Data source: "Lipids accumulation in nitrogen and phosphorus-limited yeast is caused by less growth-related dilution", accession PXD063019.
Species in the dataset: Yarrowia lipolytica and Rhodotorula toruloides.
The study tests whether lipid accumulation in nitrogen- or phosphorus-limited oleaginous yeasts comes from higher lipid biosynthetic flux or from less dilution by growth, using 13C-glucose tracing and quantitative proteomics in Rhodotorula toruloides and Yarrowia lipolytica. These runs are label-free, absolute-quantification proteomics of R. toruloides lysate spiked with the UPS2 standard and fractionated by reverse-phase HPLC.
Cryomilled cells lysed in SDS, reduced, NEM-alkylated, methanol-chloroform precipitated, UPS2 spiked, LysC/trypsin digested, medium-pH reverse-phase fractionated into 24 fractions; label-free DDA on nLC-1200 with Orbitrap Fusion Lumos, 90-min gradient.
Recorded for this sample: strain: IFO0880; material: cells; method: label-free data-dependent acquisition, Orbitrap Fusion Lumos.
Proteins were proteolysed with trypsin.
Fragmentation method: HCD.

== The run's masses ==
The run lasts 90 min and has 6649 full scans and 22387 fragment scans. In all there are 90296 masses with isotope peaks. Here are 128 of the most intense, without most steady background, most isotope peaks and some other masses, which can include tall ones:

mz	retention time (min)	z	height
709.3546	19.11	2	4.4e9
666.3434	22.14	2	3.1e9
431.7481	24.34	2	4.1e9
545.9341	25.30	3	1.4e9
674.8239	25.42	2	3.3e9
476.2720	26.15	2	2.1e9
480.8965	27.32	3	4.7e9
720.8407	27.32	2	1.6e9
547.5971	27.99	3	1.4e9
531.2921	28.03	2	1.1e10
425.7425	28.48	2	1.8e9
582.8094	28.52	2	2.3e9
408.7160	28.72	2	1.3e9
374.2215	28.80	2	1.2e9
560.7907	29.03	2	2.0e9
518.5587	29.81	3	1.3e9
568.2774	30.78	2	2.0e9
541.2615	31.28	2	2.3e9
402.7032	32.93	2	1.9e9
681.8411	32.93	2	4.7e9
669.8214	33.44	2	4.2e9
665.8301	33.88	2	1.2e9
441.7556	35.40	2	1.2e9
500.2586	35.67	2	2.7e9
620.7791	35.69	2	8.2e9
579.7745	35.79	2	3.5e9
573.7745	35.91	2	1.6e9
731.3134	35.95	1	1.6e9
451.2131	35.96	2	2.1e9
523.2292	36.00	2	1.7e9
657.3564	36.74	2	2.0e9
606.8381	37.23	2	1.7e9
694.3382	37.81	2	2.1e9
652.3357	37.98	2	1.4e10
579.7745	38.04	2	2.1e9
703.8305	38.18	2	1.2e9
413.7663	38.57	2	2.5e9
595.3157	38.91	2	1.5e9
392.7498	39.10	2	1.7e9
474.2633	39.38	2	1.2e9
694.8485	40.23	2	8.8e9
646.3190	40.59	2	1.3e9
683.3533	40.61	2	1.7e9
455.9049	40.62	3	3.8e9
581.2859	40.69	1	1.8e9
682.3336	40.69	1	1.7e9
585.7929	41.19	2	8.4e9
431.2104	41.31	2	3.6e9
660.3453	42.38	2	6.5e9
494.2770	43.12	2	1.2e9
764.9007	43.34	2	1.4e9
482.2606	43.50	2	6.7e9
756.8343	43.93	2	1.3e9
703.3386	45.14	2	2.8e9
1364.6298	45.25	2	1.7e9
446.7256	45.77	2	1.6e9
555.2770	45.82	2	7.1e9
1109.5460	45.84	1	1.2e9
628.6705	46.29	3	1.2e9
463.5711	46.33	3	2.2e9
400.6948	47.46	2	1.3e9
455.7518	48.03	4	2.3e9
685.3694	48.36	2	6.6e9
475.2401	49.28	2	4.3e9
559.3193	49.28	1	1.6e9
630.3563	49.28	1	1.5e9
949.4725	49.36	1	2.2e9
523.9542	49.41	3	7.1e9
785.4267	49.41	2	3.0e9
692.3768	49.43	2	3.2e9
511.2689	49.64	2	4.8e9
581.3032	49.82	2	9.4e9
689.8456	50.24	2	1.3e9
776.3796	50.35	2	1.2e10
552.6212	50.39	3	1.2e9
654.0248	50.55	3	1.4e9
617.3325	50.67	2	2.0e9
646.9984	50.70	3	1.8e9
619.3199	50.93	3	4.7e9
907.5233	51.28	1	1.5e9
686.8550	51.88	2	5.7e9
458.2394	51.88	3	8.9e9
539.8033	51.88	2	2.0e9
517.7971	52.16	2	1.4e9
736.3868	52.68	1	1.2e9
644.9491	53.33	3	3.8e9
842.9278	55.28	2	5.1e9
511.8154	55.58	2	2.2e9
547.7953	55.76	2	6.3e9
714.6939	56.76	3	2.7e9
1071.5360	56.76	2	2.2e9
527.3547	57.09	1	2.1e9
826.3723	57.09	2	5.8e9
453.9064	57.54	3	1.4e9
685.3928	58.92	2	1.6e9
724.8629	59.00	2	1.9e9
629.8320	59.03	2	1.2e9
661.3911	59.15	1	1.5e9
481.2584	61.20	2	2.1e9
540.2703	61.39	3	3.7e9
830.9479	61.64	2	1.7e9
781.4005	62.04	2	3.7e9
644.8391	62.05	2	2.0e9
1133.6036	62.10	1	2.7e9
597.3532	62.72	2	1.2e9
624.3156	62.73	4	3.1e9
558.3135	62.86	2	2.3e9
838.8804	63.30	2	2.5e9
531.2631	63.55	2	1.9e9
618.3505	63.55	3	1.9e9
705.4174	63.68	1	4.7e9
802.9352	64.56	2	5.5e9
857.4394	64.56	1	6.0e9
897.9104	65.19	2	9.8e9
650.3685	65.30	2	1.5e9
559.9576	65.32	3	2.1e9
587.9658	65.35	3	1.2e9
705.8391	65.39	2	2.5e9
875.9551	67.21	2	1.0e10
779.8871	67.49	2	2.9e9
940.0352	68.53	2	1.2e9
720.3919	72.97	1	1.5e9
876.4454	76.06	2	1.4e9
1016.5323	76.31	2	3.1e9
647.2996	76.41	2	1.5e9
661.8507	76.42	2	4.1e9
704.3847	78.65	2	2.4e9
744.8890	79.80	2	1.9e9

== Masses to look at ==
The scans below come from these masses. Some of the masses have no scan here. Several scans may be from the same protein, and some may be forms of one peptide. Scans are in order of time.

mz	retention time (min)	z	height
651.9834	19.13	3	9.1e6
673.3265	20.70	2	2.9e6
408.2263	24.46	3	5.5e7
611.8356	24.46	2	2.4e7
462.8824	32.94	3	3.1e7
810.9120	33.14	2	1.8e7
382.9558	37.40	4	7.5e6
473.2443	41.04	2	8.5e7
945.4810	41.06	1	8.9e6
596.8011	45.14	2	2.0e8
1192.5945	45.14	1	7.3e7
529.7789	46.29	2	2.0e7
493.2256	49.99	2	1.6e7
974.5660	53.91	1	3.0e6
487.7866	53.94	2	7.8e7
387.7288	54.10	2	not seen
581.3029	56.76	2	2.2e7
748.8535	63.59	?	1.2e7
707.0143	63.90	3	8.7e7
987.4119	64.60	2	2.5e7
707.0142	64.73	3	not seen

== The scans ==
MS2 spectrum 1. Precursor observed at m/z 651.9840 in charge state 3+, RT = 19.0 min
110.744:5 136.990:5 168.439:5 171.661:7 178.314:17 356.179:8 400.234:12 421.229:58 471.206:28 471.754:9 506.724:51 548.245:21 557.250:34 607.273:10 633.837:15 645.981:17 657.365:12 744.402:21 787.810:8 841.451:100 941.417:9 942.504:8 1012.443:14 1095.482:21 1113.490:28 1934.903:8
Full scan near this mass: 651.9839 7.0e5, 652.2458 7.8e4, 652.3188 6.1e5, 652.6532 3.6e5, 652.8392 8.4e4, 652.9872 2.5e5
Fragment annotation: 400.234 [y_3], 657.365 [y_6], 744.402 [y_7], 841.451 [y_8], 421.229 [y_8 2+], 942.504 [y_9], 471.754 [y_9 2+], 356.179 [b_7 2+], 941.417 [b_9], 471.206 [b_9 2+], 1012.443 [b_10], 506.724 [b_10 2+], 1113.490 [b_11], 557.250 [b_11 2+], 1095.482 [b_11-H2O], 548.245 [b_11-H2O 2+], 645.981 [precursor-H2O 3+]
First choice: HRATSASDDATPSSVAPQR (fairly high)

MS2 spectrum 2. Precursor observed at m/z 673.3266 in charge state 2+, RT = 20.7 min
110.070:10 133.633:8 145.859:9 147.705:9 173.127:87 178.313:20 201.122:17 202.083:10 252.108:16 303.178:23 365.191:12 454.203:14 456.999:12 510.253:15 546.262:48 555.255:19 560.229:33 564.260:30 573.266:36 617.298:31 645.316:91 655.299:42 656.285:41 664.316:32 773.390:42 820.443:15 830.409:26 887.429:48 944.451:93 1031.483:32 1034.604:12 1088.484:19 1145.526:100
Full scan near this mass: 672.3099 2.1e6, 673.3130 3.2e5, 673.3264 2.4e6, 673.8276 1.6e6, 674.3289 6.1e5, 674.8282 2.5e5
Fragment annotation: 303.178 [y_2], 546.262 [y_5], 617.298 [y_6], 773.390 [y_8], 830.409 [y_9], 887.429 [y_10], 944.451 [y_11], 1031.483 [y_12], 1145.526 [y_14], 201.122 [b_2], 573.266 [b_8], 564.260 [y_14-H2O 2+], 555.255 [b_8-H2O], 173.127 [a_2], 664.316 [precursor-H2O 2+], 202.083 [internal-GGS]
First choice: SLGGSGGGVGAGGEQR (high)

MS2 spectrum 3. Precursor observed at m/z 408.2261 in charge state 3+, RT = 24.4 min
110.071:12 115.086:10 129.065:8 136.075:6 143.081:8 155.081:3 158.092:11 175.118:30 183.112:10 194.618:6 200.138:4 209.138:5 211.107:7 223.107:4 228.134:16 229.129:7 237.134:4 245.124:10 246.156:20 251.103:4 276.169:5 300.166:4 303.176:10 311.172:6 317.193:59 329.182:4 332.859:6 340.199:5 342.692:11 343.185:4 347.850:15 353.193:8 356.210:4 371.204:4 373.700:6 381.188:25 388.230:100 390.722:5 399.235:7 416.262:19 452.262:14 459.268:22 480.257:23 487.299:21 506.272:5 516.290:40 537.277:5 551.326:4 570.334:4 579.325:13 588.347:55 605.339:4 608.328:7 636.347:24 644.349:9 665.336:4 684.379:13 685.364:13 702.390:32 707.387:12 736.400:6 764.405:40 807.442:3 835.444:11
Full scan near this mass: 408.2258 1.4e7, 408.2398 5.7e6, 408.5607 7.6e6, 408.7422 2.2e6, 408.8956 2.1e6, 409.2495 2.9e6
Fragment annotation: 175.118 [y_1], 246.156 [y_2], 317.193 [y_3], 388.230 [y_4], 194.618 [y_4 2+], 459.268 [y_5], 516.290 [y_6], 644.349 [y_8], 381.188 [b_4], 480.257 [b_5], 579.325 [b_6], 636.347 [b_7], 707.387 [b_8], 764.405 [b_9], 835.444 [b_10], 158.092 [y_1-NH3], 229.129 [y_2-NH3], 300.166 [y_3-NH3], 371.204 [y_4-NH3], 373.700 [b_9-H2O 2+], 353.193 [a_4], 452.262 [a_5], 807.442 [a_10], 115.086 [internal-AA-CO], 129.065 [internal-GA], 143.081 [internal-AA], 209.138 [internal-VH-CO], 228.134 [internal-VGA], 237.134 [internal-VH], 110.071 [imm H]
First choice: SGVHVVGAGAAAAR (high)

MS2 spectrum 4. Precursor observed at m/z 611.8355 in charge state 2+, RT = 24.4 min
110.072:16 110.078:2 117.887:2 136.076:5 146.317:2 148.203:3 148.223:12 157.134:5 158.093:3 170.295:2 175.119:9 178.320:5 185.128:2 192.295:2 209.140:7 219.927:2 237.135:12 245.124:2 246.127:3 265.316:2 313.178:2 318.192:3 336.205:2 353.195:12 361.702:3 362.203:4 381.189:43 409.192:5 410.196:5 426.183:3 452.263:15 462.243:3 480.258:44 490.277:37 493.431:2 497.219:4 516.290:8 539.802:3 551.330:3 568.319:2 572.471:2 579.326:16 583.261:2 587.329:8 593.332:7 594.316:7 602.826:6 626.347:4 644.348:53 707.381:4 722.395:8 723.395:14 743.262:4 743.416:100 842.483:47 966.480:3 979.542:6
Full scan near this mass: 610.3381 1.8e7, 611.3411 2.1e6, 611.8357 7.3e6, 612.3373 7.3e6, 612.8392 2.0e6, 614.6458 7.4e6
The same neutral mass as scan 3, at another charge and at about the same time. Recurring here: that scan's b_4, b_5, b_6, b_8, y_1, y_6 and y_8.
Fragment annotation: 175.119 [y_1], 516.290 [y_6], 587.329 [y_7], 644.348 [y_8], 743.416 [y_9], 842.483 [y_10], 979.542 [y_11], 490.277 [y_11 2+], 539.802 [y_12 2+], 568.319 [y_13 2+], 381.189 [b_4], 480.258 [b_5], 579.326 [b_6], 707.381 [b_8], 158.093 [y_1-NH3], 462.243 [b_5-H2O], 353.195 [a_4], 452.263 [a_5], 551.330 [a_6], 602.826 [precursor-H2O 2+], 209.140 [internal-VH-CO], 237.135 [internal-VH], 336.205 [internal-VHV], 110.072 [imm H]
First choice: SGVHVVGAGAAAAR (high)

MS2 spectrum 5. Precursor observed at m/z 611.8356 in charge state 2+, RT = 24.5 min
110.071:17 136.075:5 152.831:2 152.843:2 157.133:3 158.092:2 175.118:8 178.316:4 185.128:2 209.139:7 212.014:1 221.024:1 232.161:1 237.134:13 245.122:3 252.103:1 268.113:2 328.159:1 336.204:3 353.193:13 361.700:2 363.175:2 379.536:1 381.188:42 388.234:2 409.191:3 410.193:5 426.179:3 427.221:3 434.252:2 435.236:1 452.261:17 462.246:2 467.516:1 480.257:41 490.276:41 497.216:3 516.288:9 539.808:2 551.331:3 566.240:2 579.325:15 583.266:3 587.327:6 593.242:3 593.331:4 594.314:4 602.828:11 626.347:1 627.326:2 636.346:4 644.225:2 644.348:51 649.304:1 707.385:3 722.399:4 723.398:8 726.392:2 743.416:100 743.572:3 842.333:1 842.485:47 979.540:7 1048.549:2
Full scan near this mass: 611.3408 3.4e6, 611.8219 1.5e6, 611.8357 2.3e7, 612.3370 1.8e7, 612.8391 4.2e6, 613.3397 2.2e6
Same neutral mass as scan 3, in a different charge state and at about the same time. The peaks in common include that scan's b_5, b_6, b_7, b_8, y_1, y_4, y_6 and y_8.
Fragment annotation: 175.118 [y_1], 388.234 [y_4], 516.288 [y_6], 587.327 [y_7], 644.348 [y_8], 743.416 [y_9], 842.485 [y_10], 979.540 [y_11], 490.276 [y_11 2+], 539.808 [y_12 2+], 381.188 [b_4], 480.257 [b_5], 579.325 [b_6], 636.346 [b_7], 707.385 [b_8], 1048.549 [b_13], 158.092 [y_1-NH3], 627.326 [y_8-NH3], 726.392 [y_9-NH3], 363.175 [b_4-H2O], 462.246 [b_5-H2O], 353.193 [a_4], 452.261 [a_5], 551.331 [a_6], 602.828 [precursor-H2O 2+], 209.139 [internal-VH-CO], 237.134 [internal-VH], 336.204 [internal-VHV], 110.071 [imm H]
First choice: SGVHVVGAGAAAAR (high)

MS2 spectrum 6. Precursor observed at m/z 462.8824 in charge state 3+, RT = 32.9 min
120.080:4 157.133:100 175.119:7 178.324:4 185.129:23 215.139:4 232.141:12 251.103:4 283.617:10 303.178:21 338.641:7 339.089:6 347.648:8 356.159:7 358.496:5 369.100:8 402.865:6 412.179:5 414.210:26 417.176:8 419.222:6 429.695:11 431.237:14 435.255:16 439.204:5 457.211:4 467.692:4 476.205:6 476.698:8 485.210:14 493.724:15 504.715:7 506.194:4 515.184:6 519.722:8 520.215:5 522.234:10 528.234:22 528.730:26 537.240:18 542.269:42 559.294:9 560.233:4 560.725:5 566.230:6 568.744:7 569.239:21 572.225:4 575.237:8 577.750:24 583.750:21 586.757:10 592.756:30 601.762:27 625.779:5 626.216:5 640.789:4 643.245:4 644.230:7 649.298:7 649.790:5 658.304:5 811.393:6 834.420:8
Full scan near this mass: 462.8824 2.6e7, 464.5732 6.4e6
Fragment annotation: none
First choice: unassigned

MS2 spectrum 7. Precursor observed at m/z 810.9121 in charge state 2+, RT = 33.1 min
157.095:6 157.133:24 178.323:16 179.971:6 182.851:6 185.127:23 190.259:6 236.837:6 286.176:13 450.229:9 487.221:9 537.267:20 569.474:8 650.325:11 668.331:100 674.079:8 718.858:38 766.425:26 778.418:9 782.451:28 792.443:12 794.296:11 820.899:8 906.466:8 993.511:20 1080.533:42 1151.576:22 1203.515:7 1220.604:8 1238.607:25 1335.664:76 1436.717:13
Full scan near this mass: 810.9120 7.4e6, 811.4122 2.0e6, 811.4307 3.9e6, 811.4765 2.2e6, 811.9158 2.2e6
Fragment annotation: 450.229 [y_4], 537.267 [y_5], 778.418 [y_7], 906.466 [y_8], 993.511 [y_9], 1080.533 [y_10], 1151.576 [y_11], 1238.607 [y_12], 1335.664 [y_13], 668.331 [y_13 2+], 1436.717 [y_14], 718.858 [y_14 2+], 185.127 [b_2], 286.176 [b_3], 1220.604 [y_12-H2O], 157.133 [a_2]
First choice: AITPSASSQQLSSSTR (high)

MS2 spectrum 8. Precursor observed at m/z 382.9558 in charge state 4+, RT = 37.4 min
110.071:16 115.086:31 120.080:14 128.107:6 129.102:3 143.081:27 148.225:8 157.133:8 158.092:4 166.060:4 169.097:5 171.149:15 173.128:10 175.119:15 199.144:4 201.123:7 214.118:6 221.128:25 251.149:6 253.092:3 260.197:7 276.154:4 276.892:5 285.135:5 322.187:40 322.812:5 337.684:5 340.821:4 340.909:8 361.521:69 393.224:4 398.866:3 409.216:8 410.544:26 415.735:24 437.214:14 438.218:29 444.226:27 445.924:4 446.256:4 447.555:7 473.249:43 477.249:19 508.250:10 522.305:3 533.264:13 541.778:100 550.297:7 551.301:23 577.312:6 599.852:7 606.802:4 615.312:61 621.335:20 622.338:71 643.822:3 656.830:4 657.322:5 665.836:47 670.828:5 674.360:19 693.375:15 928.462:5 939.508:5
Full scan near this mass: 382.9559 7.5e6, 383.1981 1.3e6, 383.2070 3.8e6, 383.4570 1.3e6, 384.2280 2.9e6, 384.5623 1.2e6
Fragment annotation: 175.119 [y_1], 322.187 [y_2], 409.216 [y_3], 577.312 [y_5], 674.360 [y_6], 337.684 [y_6 2+], 415.735 [y_7 2+], 473.249 [y_8 2+], 541.778 [y_9 2+], 361.521 [y_9 3+], 615.312 [y_10 2+], 410.544 [y_10 3+], 665.836 [y_11 2+], 444.226 [y_11 3+], 477.249 [y_12 3+], 199.144 [b_2], 158.092 [y_1-NH3], 928.462 [y_8-NH3], 533.264 [y_9-NH3 2+], 606.802 [y_10-NH3 2+], 656.830 [y_11-H2O 2+], 657.322 [y_11-NH3 2+], 171.149 [a_2], 169.097 [internal-PA], 173.128 [internal-VT-CO], 201.123 [internal-VT], 253.092 [internal-HD], 285.135 [internal-FH], 110.071 [imm H], 120.080 [imm F]
First choice: VVTFHDRPPASFR (high)
Further peaks fit a co-eluting peptide: AAAIDFR (2+, m/z 382.21): 143.081 [b_2], 214.118 [b_3], 437.214 [y_3], 550.297 [y_4], 621.335 [y_5]

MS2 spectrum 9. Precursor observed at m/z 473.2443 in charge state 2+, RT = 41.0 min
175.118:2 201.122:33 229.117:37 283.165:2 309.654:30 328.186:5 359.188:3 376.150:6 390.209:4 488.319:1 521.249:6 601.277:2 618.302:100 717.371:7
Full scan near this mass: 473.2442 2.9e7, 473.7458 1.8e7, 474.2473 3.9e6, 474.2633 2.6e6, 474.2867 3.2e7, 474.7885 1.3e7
Fragment annotation: 175.118 [y_1], 390.209 [y_3], 521.249 [y_4], 618.302 [y_5], 309.654 [y_5 2+], 717.371 [y_6], 359.188 [y_6 2+], 229.117 [b_2], 328.186 [b_3], 601.277 [y_5-NH3], 201.122 [a_2]
First choice: DLVPMSQR (high)

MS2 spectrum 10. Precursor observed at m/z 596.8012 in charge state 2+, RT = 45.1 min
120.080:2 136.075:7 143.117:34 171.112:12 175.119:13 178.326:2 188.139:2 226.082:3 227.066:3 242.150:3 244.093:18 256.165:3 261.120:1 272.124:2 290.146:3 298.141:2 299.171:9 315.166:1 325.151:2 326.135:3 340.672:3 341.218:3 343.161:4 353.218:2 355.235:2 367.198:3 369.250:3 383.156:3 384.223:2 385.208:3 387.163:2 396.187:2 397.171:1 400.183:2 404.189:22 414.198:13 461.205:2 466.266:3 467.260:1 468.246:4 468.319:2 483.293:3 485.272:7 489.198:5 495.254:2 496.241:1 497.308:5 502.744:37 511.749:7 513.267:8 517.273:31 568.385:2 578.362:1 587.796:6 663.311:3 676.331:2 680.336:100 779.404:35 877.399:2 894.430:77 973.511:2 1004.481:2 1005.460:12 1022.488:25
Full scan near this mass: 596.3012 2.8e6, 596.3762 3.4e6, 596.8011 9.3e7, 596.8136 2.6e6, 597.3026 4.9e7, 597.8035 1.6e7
Fragment annotation: 175.119 [y_1], 290.146 [y_2], 404.189 [y_3], 517.273 [y_4], 680.336 [y_5], 340.672 [y_5 2+], 779.404 [y_6], 894.430 [y_7], 1022.488 [y_8], 511.749 [y_8 2+], 171.112 [b_2], 299.171 [b_3], 414.198 [b_4], 513.267 [b_5], 676.331 [b_6], 387.163 [y_3-NH3], 663.311 [y_5-NH3], 877.399 [y_7-NH3], 1004.481 [y_8-H2O], 1005.460 [y_8-NH3], 502.744 [y_8-H2O 2+], 396.187 [b_4-H2O], 397.171 [b_4-NH3], 495.254 [b_5-H2O], 496.241 [b_5-NH3], 143.117 [a_2], 485.272 [a_5], 587.796 [precursor-H2O 2+], 242.150 [internal-LQ], 244.093 [internal-QD], 343.161 [internal-QDV], 136.075 [imm Y]
First choice: GLQDVYINDR (high)

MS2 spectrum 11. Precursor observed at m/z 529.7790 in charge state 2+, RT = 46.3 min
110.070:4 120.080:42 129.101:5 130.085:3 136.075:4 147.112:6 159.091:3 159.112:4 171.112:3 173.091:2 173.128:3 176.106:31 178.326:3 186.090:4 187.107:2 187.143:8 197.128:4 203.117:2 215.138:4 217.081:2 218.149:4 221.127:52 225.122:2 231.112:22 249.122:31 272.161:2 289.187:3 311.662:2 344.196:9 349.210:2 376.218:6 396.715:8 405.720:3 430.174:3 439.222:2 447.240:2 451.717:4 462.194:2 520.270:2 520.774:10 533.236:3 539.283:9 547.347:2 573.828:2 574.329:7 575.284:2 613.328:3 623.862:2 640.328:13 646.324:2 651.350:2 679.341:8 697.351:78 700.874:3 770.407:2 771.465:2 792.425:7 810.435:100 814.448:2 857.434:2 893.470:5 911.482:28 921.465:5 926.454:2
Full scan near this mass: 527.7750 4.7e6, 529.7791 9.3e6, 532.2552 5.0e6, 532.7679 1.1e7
Fragment annotation: 147.112 [y_1], 218.149 [y_2], 289.187 [y_3], 376.218 [y_4], 539.283 [y_5], 640.328 [y_6], 697.351 [y_7], 810.435 [y_8], 405.720 [y_8 2+], 911.482 [y_9], 249.122 [b_2], 520.270 [b_5], 129.101 [y_1-H2O], 130.085 [y_1-NH3], 272.161 [y_3-NH3], 311.662 [y_6-H2O 2+], 679.341 [y_7-H2O], 792.425 [y_8-H2O], 396.715 [y_8-H2O 2+], 893.470 [y_9-H2O], 447.240 [y_9-H2O 2+], 231.112 [b_2-H2O], 344.196 [b_3-H2O], 221.127 [a_2], 520.774 [precursor-H2O 2+], 171.112 [internal-LG], 187.143 [internal-TL-CO], 197.128 [internal-TL-H2O], 215.138 [internal-TL], 120.080 [imm F], 136.075 [imm Y]
First choice: FTLGTYSAAK (high)

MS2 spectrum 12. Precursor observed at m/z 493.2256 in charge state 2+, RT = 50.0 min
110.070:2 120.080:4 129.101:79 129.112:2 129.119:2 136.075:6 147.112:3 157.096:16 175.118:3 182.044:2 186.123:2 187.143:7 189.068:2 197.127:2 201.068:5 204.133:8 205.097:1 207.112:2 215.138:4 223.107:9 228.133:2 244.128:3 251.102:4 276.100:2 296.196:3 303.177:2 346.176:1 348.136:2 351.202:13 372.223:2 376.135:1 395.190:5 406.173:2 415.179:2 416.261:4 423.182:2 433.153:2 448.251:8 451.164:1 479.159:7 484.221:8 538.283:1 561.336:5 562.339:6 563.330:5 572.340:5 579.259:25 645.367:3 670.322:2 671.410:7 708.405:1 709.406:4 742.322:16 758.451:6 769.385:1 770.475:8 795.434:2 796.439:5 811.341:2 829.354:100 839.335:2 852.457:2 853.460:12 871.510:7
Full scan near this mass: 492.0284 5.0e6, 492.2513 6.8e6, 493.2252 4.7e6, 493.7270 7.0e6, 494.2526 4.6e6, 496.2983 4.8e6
Fragment annotation: 147.112 [y_1], 204.133 [y_2], 351.202 [y_3], 579.259 [y_4], 742.322 [y_5], 829.354 [y_6], 415.179 [y_6 2+], 157.096 [b_2], 244.128 [b_3], 839.335 [b_7], 186.123 [y_2-H2O], 811.341 [y_6-H2O], 406.173 [y_6-H2O 2+], 129.101 [a_2], 484.221 [precursor-H2O 2+], 205.097 [internal-FG], 223.107 [internal-SY-CO], 251.102 [internal-SY], 433.153 [internal-C[Nethylmaleimide]FG], 479.159 [internal-SYC[Nethylmaleimide]], 120.080 [imm F], 136.075 [imm Y]
First choice: GVSYC[Nethylmaleimide]FGK (high)
Further peaks fit a co-eluting peptide: ITVVSIGPAK (2+, m/z 492.81): 215.138 [b_2], 372.223 [y_4], 572.340 [y_6], 671.410 [y_7], 770.475 [y_8]

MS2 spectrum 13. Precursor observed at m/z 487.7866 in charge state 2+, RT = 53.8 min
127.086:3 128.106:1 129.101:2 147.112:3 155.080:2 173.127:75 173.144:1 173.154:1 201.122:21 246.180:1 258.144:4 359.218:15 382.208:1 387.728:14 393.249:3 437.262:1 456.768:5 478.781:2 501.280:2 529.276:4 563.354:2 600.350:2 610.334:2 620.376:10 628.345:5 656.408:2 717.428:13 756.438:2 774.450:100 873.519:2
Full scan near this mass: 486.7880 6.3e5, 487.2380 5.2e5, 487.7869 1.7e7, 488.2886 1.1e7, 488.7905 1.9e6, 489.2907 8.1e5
Fragment annotation: 147.112 [y_1], 246.180 [y_2], 393.249 [y_3], 563.354 [y_5], 620.376 [y_6], 717.428 [y_7], 359.218 [y_7 2+], 774.450 [y_8], 387.728 [y_8 2+], 873.519 [y_9], 437.262 [y_9 2+], 201.122 [b_2], 258.144 [b_3], 129.101 [y_1-H2O], 173.127 [a_2], 478.781 [precursor-H2O 2+], 127.086 [internal-GP-CO], 155.080 [internal-GP]
First choice: TVGPGGLFVK (high)

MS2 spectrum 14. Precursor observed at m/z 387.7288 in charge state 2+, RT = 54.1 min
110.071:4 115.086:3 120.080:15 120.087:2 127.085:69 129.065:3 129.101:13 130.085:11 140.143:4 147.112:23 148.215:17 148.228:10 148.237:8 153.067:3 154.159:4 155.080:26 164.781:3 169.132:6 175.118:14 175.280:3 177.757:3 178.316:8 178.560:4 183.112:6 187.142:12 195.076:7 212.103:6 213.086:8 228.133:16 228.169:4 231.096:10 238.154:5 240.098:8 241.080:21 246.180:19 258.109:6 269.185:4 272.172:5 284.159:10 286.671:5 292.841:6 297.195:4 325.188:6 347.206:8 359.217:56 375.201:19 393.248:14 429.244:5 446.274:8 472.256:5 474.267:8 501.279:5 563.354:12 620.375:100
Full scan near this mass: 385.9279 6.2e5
Compared with scan 13, the neutral mass is about 200.12 Da lighter. The peaks in common include scan 13's y_1, y_2, y_3, y_5, y_6 and y_7 2+.
Fragment annotation: 147.112 [y_1], 246.180 [y_2], 393.248 [y_3], 563.354 [y_5], 620.375 [y_6], 359.217 [y_7 2+], 155.080 [b_2], 212.103 [b_3], 129.101 [y_1-H2O], 130.085 [y_1-NH3], 228.169 [y_2-H2O], 127.085 [a_2], 228.133 [internal-GGL], 325.188 [internal-PGGL], 375.201 [internal-GGLF], 472.256 [internal-PGGLF], 120.080 [imm F]
First choice: GPGGLFVK (high)

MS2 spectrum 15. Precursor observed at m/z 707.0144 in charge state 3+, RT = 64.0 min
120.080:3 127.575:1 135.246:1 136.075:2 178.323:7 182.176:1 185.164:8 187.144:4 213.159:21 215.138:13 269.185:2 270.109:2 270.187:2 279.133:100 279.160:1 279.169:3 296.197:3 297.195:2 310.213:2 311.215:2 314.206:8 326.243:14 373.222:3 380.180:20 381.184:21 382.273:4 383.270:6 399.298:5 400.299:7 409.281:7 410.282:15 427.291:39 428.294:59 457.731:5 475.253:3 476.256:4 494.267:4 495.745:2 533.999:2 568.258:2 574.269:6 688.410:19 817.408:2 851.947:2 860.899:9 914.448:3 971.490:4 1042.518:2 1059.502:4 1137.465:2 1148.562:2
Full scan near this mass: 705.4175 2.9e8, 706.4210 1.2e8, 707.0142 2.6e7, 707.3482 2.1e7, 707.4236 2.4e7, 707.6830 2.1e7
Fragment annotation: 817.408 [y_7], 914.448 [y_8], 457.731 [y_8 2+], 971.490 [y_9], 1042.518 [y_10], 851.947 [y_16 2+], 1148.562 [b_11], 1059.502 [b_10-H2O]
First choice: EGDDPLHISIAGPDQAQIDK (fairly high)

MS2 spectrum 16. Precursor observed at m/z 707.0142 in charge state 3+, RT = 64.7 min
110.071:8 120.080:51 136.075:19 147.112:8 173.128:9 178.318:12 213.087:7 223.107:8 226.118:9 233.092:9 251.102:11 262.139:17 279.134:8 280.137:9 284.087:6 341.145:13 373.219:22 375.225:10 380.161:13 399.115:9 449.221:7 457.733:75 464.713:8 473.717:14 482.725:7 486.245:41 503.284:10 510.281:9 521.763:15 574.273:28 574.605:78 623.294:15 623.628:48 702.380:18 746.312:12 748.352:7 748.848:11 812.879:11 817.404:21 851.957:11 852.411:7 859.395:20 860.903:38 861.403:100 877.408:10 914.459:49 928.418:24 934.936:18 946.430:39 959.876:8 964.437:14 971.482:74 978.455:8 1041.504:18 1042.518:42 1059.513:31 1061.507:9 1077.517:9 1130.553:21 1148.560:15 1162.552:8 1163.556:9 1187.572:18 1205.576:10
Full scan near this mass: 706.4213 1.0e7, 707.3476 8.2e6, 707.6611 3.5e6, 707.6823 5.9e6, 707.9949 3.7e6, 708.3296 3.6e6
Same precursor as scan 15. Shared peaks include that scan's b_11, y_7, y_8, y_8 2+, y_9, y_10 and y_16 2+.
Fragment annotation: 147.112 [y_1], 262.139 [y_2], 375.225 [y_3], 503.284 [y_4], 702.380 [y_6], 817.404 [y_7], 914.459 [y_8], 457.733 [y_8 2+], 971.482 [y_9], 486.245 [y_9 2+], 1042.518 [y_10], 521.763 [y_10 2+], 851.957 [y_16 2+], 877.408 [b_8], 964.437 [b_9], 482.725 [b_9 2+], 1077.517 [b_10], 1148.560 [b_11], 1205.576 [b_12], 449.221 [y_8-NH3 2+], 284.087 [b_3-H2O], 399.115 [b_4-H2O], 746.312 [b_7-H2O], 859.395 [b_8-H2O], 946.430 [b_9-H2O], 473.717 [b_9-H2O 2+], 1059.513 [b_10-H2O], 1130.553 [b_11-H2O], 1187.572 [b_12-H2O], 978.455 [b_19-NH3 2+], 213.087 [internal-DP], 226.118 [internal-AGP], 341.145 [internal-PDQ], 110.071 [imm H]
First choice: EGDDPLHISIAGPDQAQIDK (high)

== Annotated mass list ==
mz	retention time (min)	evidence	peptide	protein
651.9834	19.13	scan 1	HRATSASDDATPSSVAPQR	Serine/threonine-protein phosphatase (A0A0K3CQ59)
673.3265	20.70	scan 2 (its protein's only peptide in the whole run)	SLGGSGGGVGAGGEQR	BY PROTMAP: gi|342320177|gb|EGU12119.1| WD-repeat-containing protein [Rhodotorula glutinis ATCC 204091] (A0A0K3CR65) (rests on one peptide)
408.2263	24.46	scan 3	SGVHVVGAGAAAAR	Pre-mRNA-processing protein 45 (A0A0K3CR27)
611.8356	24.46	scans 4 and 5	SGVHVVGAGAAAAR	Pre-mRNA-processing protein 45 (A0A0K3CR27)
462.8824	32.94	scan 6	unassigned	-
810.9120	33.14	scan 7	AITPSASSQQLSSSTR	Inner centromere protein ARK-binding domain-containing protein (A0A0K3C9C2)
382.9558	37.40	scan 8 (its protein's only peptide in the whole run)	VVTFHDRPPASFR	Chitobiosyldiphosphodolichol beta-mannosyltransferase (A0A0K3CEN2) (rests on one peptide)
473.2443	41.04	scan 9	DLVPMSQR	Pre-mRNA-processing protein 45 (A0A0K3CR27)
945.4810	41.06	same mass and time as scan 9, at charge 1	DLVPMSQR	Pre-mRNA-processing protein 45 (A0A0K3CR27)
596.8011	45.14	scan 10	GLQDVYINDR	Pre-mRNA-processing protein 45 (A0A0K3CR27)
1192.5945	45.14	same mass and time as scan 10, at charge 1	GLQDVYINDR	Pre-mRNA-processing protein 45 (A0A0K3CR27)
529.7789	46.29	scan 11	FTLGTYSAAK	Inner centromere protein ARK-binding domain-containing protein (A0A0K3C9C2)
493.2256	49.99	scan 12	GVSYC[Nethylmaleimide]FGK	Serine/threonine-protein phosphatase (A0A0K3CQ59)
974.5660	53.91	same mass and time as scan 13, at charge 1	TVGPGGLFVK	BY PROTMAP: gi|472580302|gb|EMS18118.1| KH domain protein [Rhodosporidium toruloides NP11] gi|647394248|emb|CDR35476.1| RHTO0S01e00100g1_1 [Rhodosporidium toruloides] (A0A0K3CL08)
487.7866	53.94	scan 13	TVGPGGLFVK	BY PROTMAP: gi|472580302|gb|EMS18118.1| KH domain protein [Rhodosporidium toruloides NP11] gi|647394248|emb|CDR35476.1| RHTO0S01e00100g1_1 [Rhodosporidium toruloides] (A0A0K3CL08)
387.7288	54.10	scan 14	GPGGLFVK	BY PROTMAP: gi|472580302|gb|EMS18118.1| KH domain protein [Rhodosporidium toruloides NP11] gi|647394248|emb|CDR35476.1| RHTO0S01e00100g1_1 [Rhodosporidium toruloides] (A0A0K3CL08)
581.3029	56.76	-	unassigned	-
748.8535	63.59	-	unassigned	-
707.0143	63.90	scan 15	EGDDPLHISIAGPDQAQIDK	BY PROTMAP: gi|472580302|gb|EMS18118.1| KH domain protein [Rhodosporidium toruloides NP11] gi|647394248|emb|CDR35476.1| RHTO0S01e00100g1_1 [Rhodosporidium toruloides] (A0A0K3CL08)
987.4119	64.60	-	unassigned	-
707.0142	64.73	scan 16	EGDDPLHISIAGPDQAQIDK	BY PROTMAP: gi|472580302|gb|EMS18118.1| KH domain protein [Rhodosporidium toruloides NP11] gi|647394248|emb|CDR35476.1| RHTO0S01e00100g1_1 [Rhodosporidium toruloides] (A0A0K3CL08)

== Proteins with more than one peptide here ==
- Scans 1 and 12: 2 peptides of Serine/threonine-protein phosphatase (FGENESH: predicted gene_16.25, A0A0K3CQ59). These scans cover residues 13-31 and 370-377 of its 456 residues.
- Scans 3, 4, 5, 9 and 10: 3 peptides of Pre-mRNA-processing protein 45 (FGENESH: predicted gene_11.18, A0A0K3CR27). These scans cover residues 124-131, 277-286 and 339-352 of its 610 residues.
- Scans 7 and 11: 2 peptides of Inner centromere protein ARK-binding domain-containing protein (FGENESH: predicted gene_2.150, A0A0K3C9C2). These scans cover residues 357-366 and 1098-1113 of its 1320 residues.
- Scans 13, 14, 15 and 16: 3 peptides of BY PROTMAP: gi|472580302|gb|EMS18118.1| KH domain protein [Rhodosporidium toruloides NP11] gi|647394248|emb|CDR35476.1| RHTO0S01e00100g1_1 [Rhodosporidium toruloides] (FGENESH: predicted gene_10.341, A0A0K3CL08). These scans cover residues 239-248 and 275-294 of its 475 residues.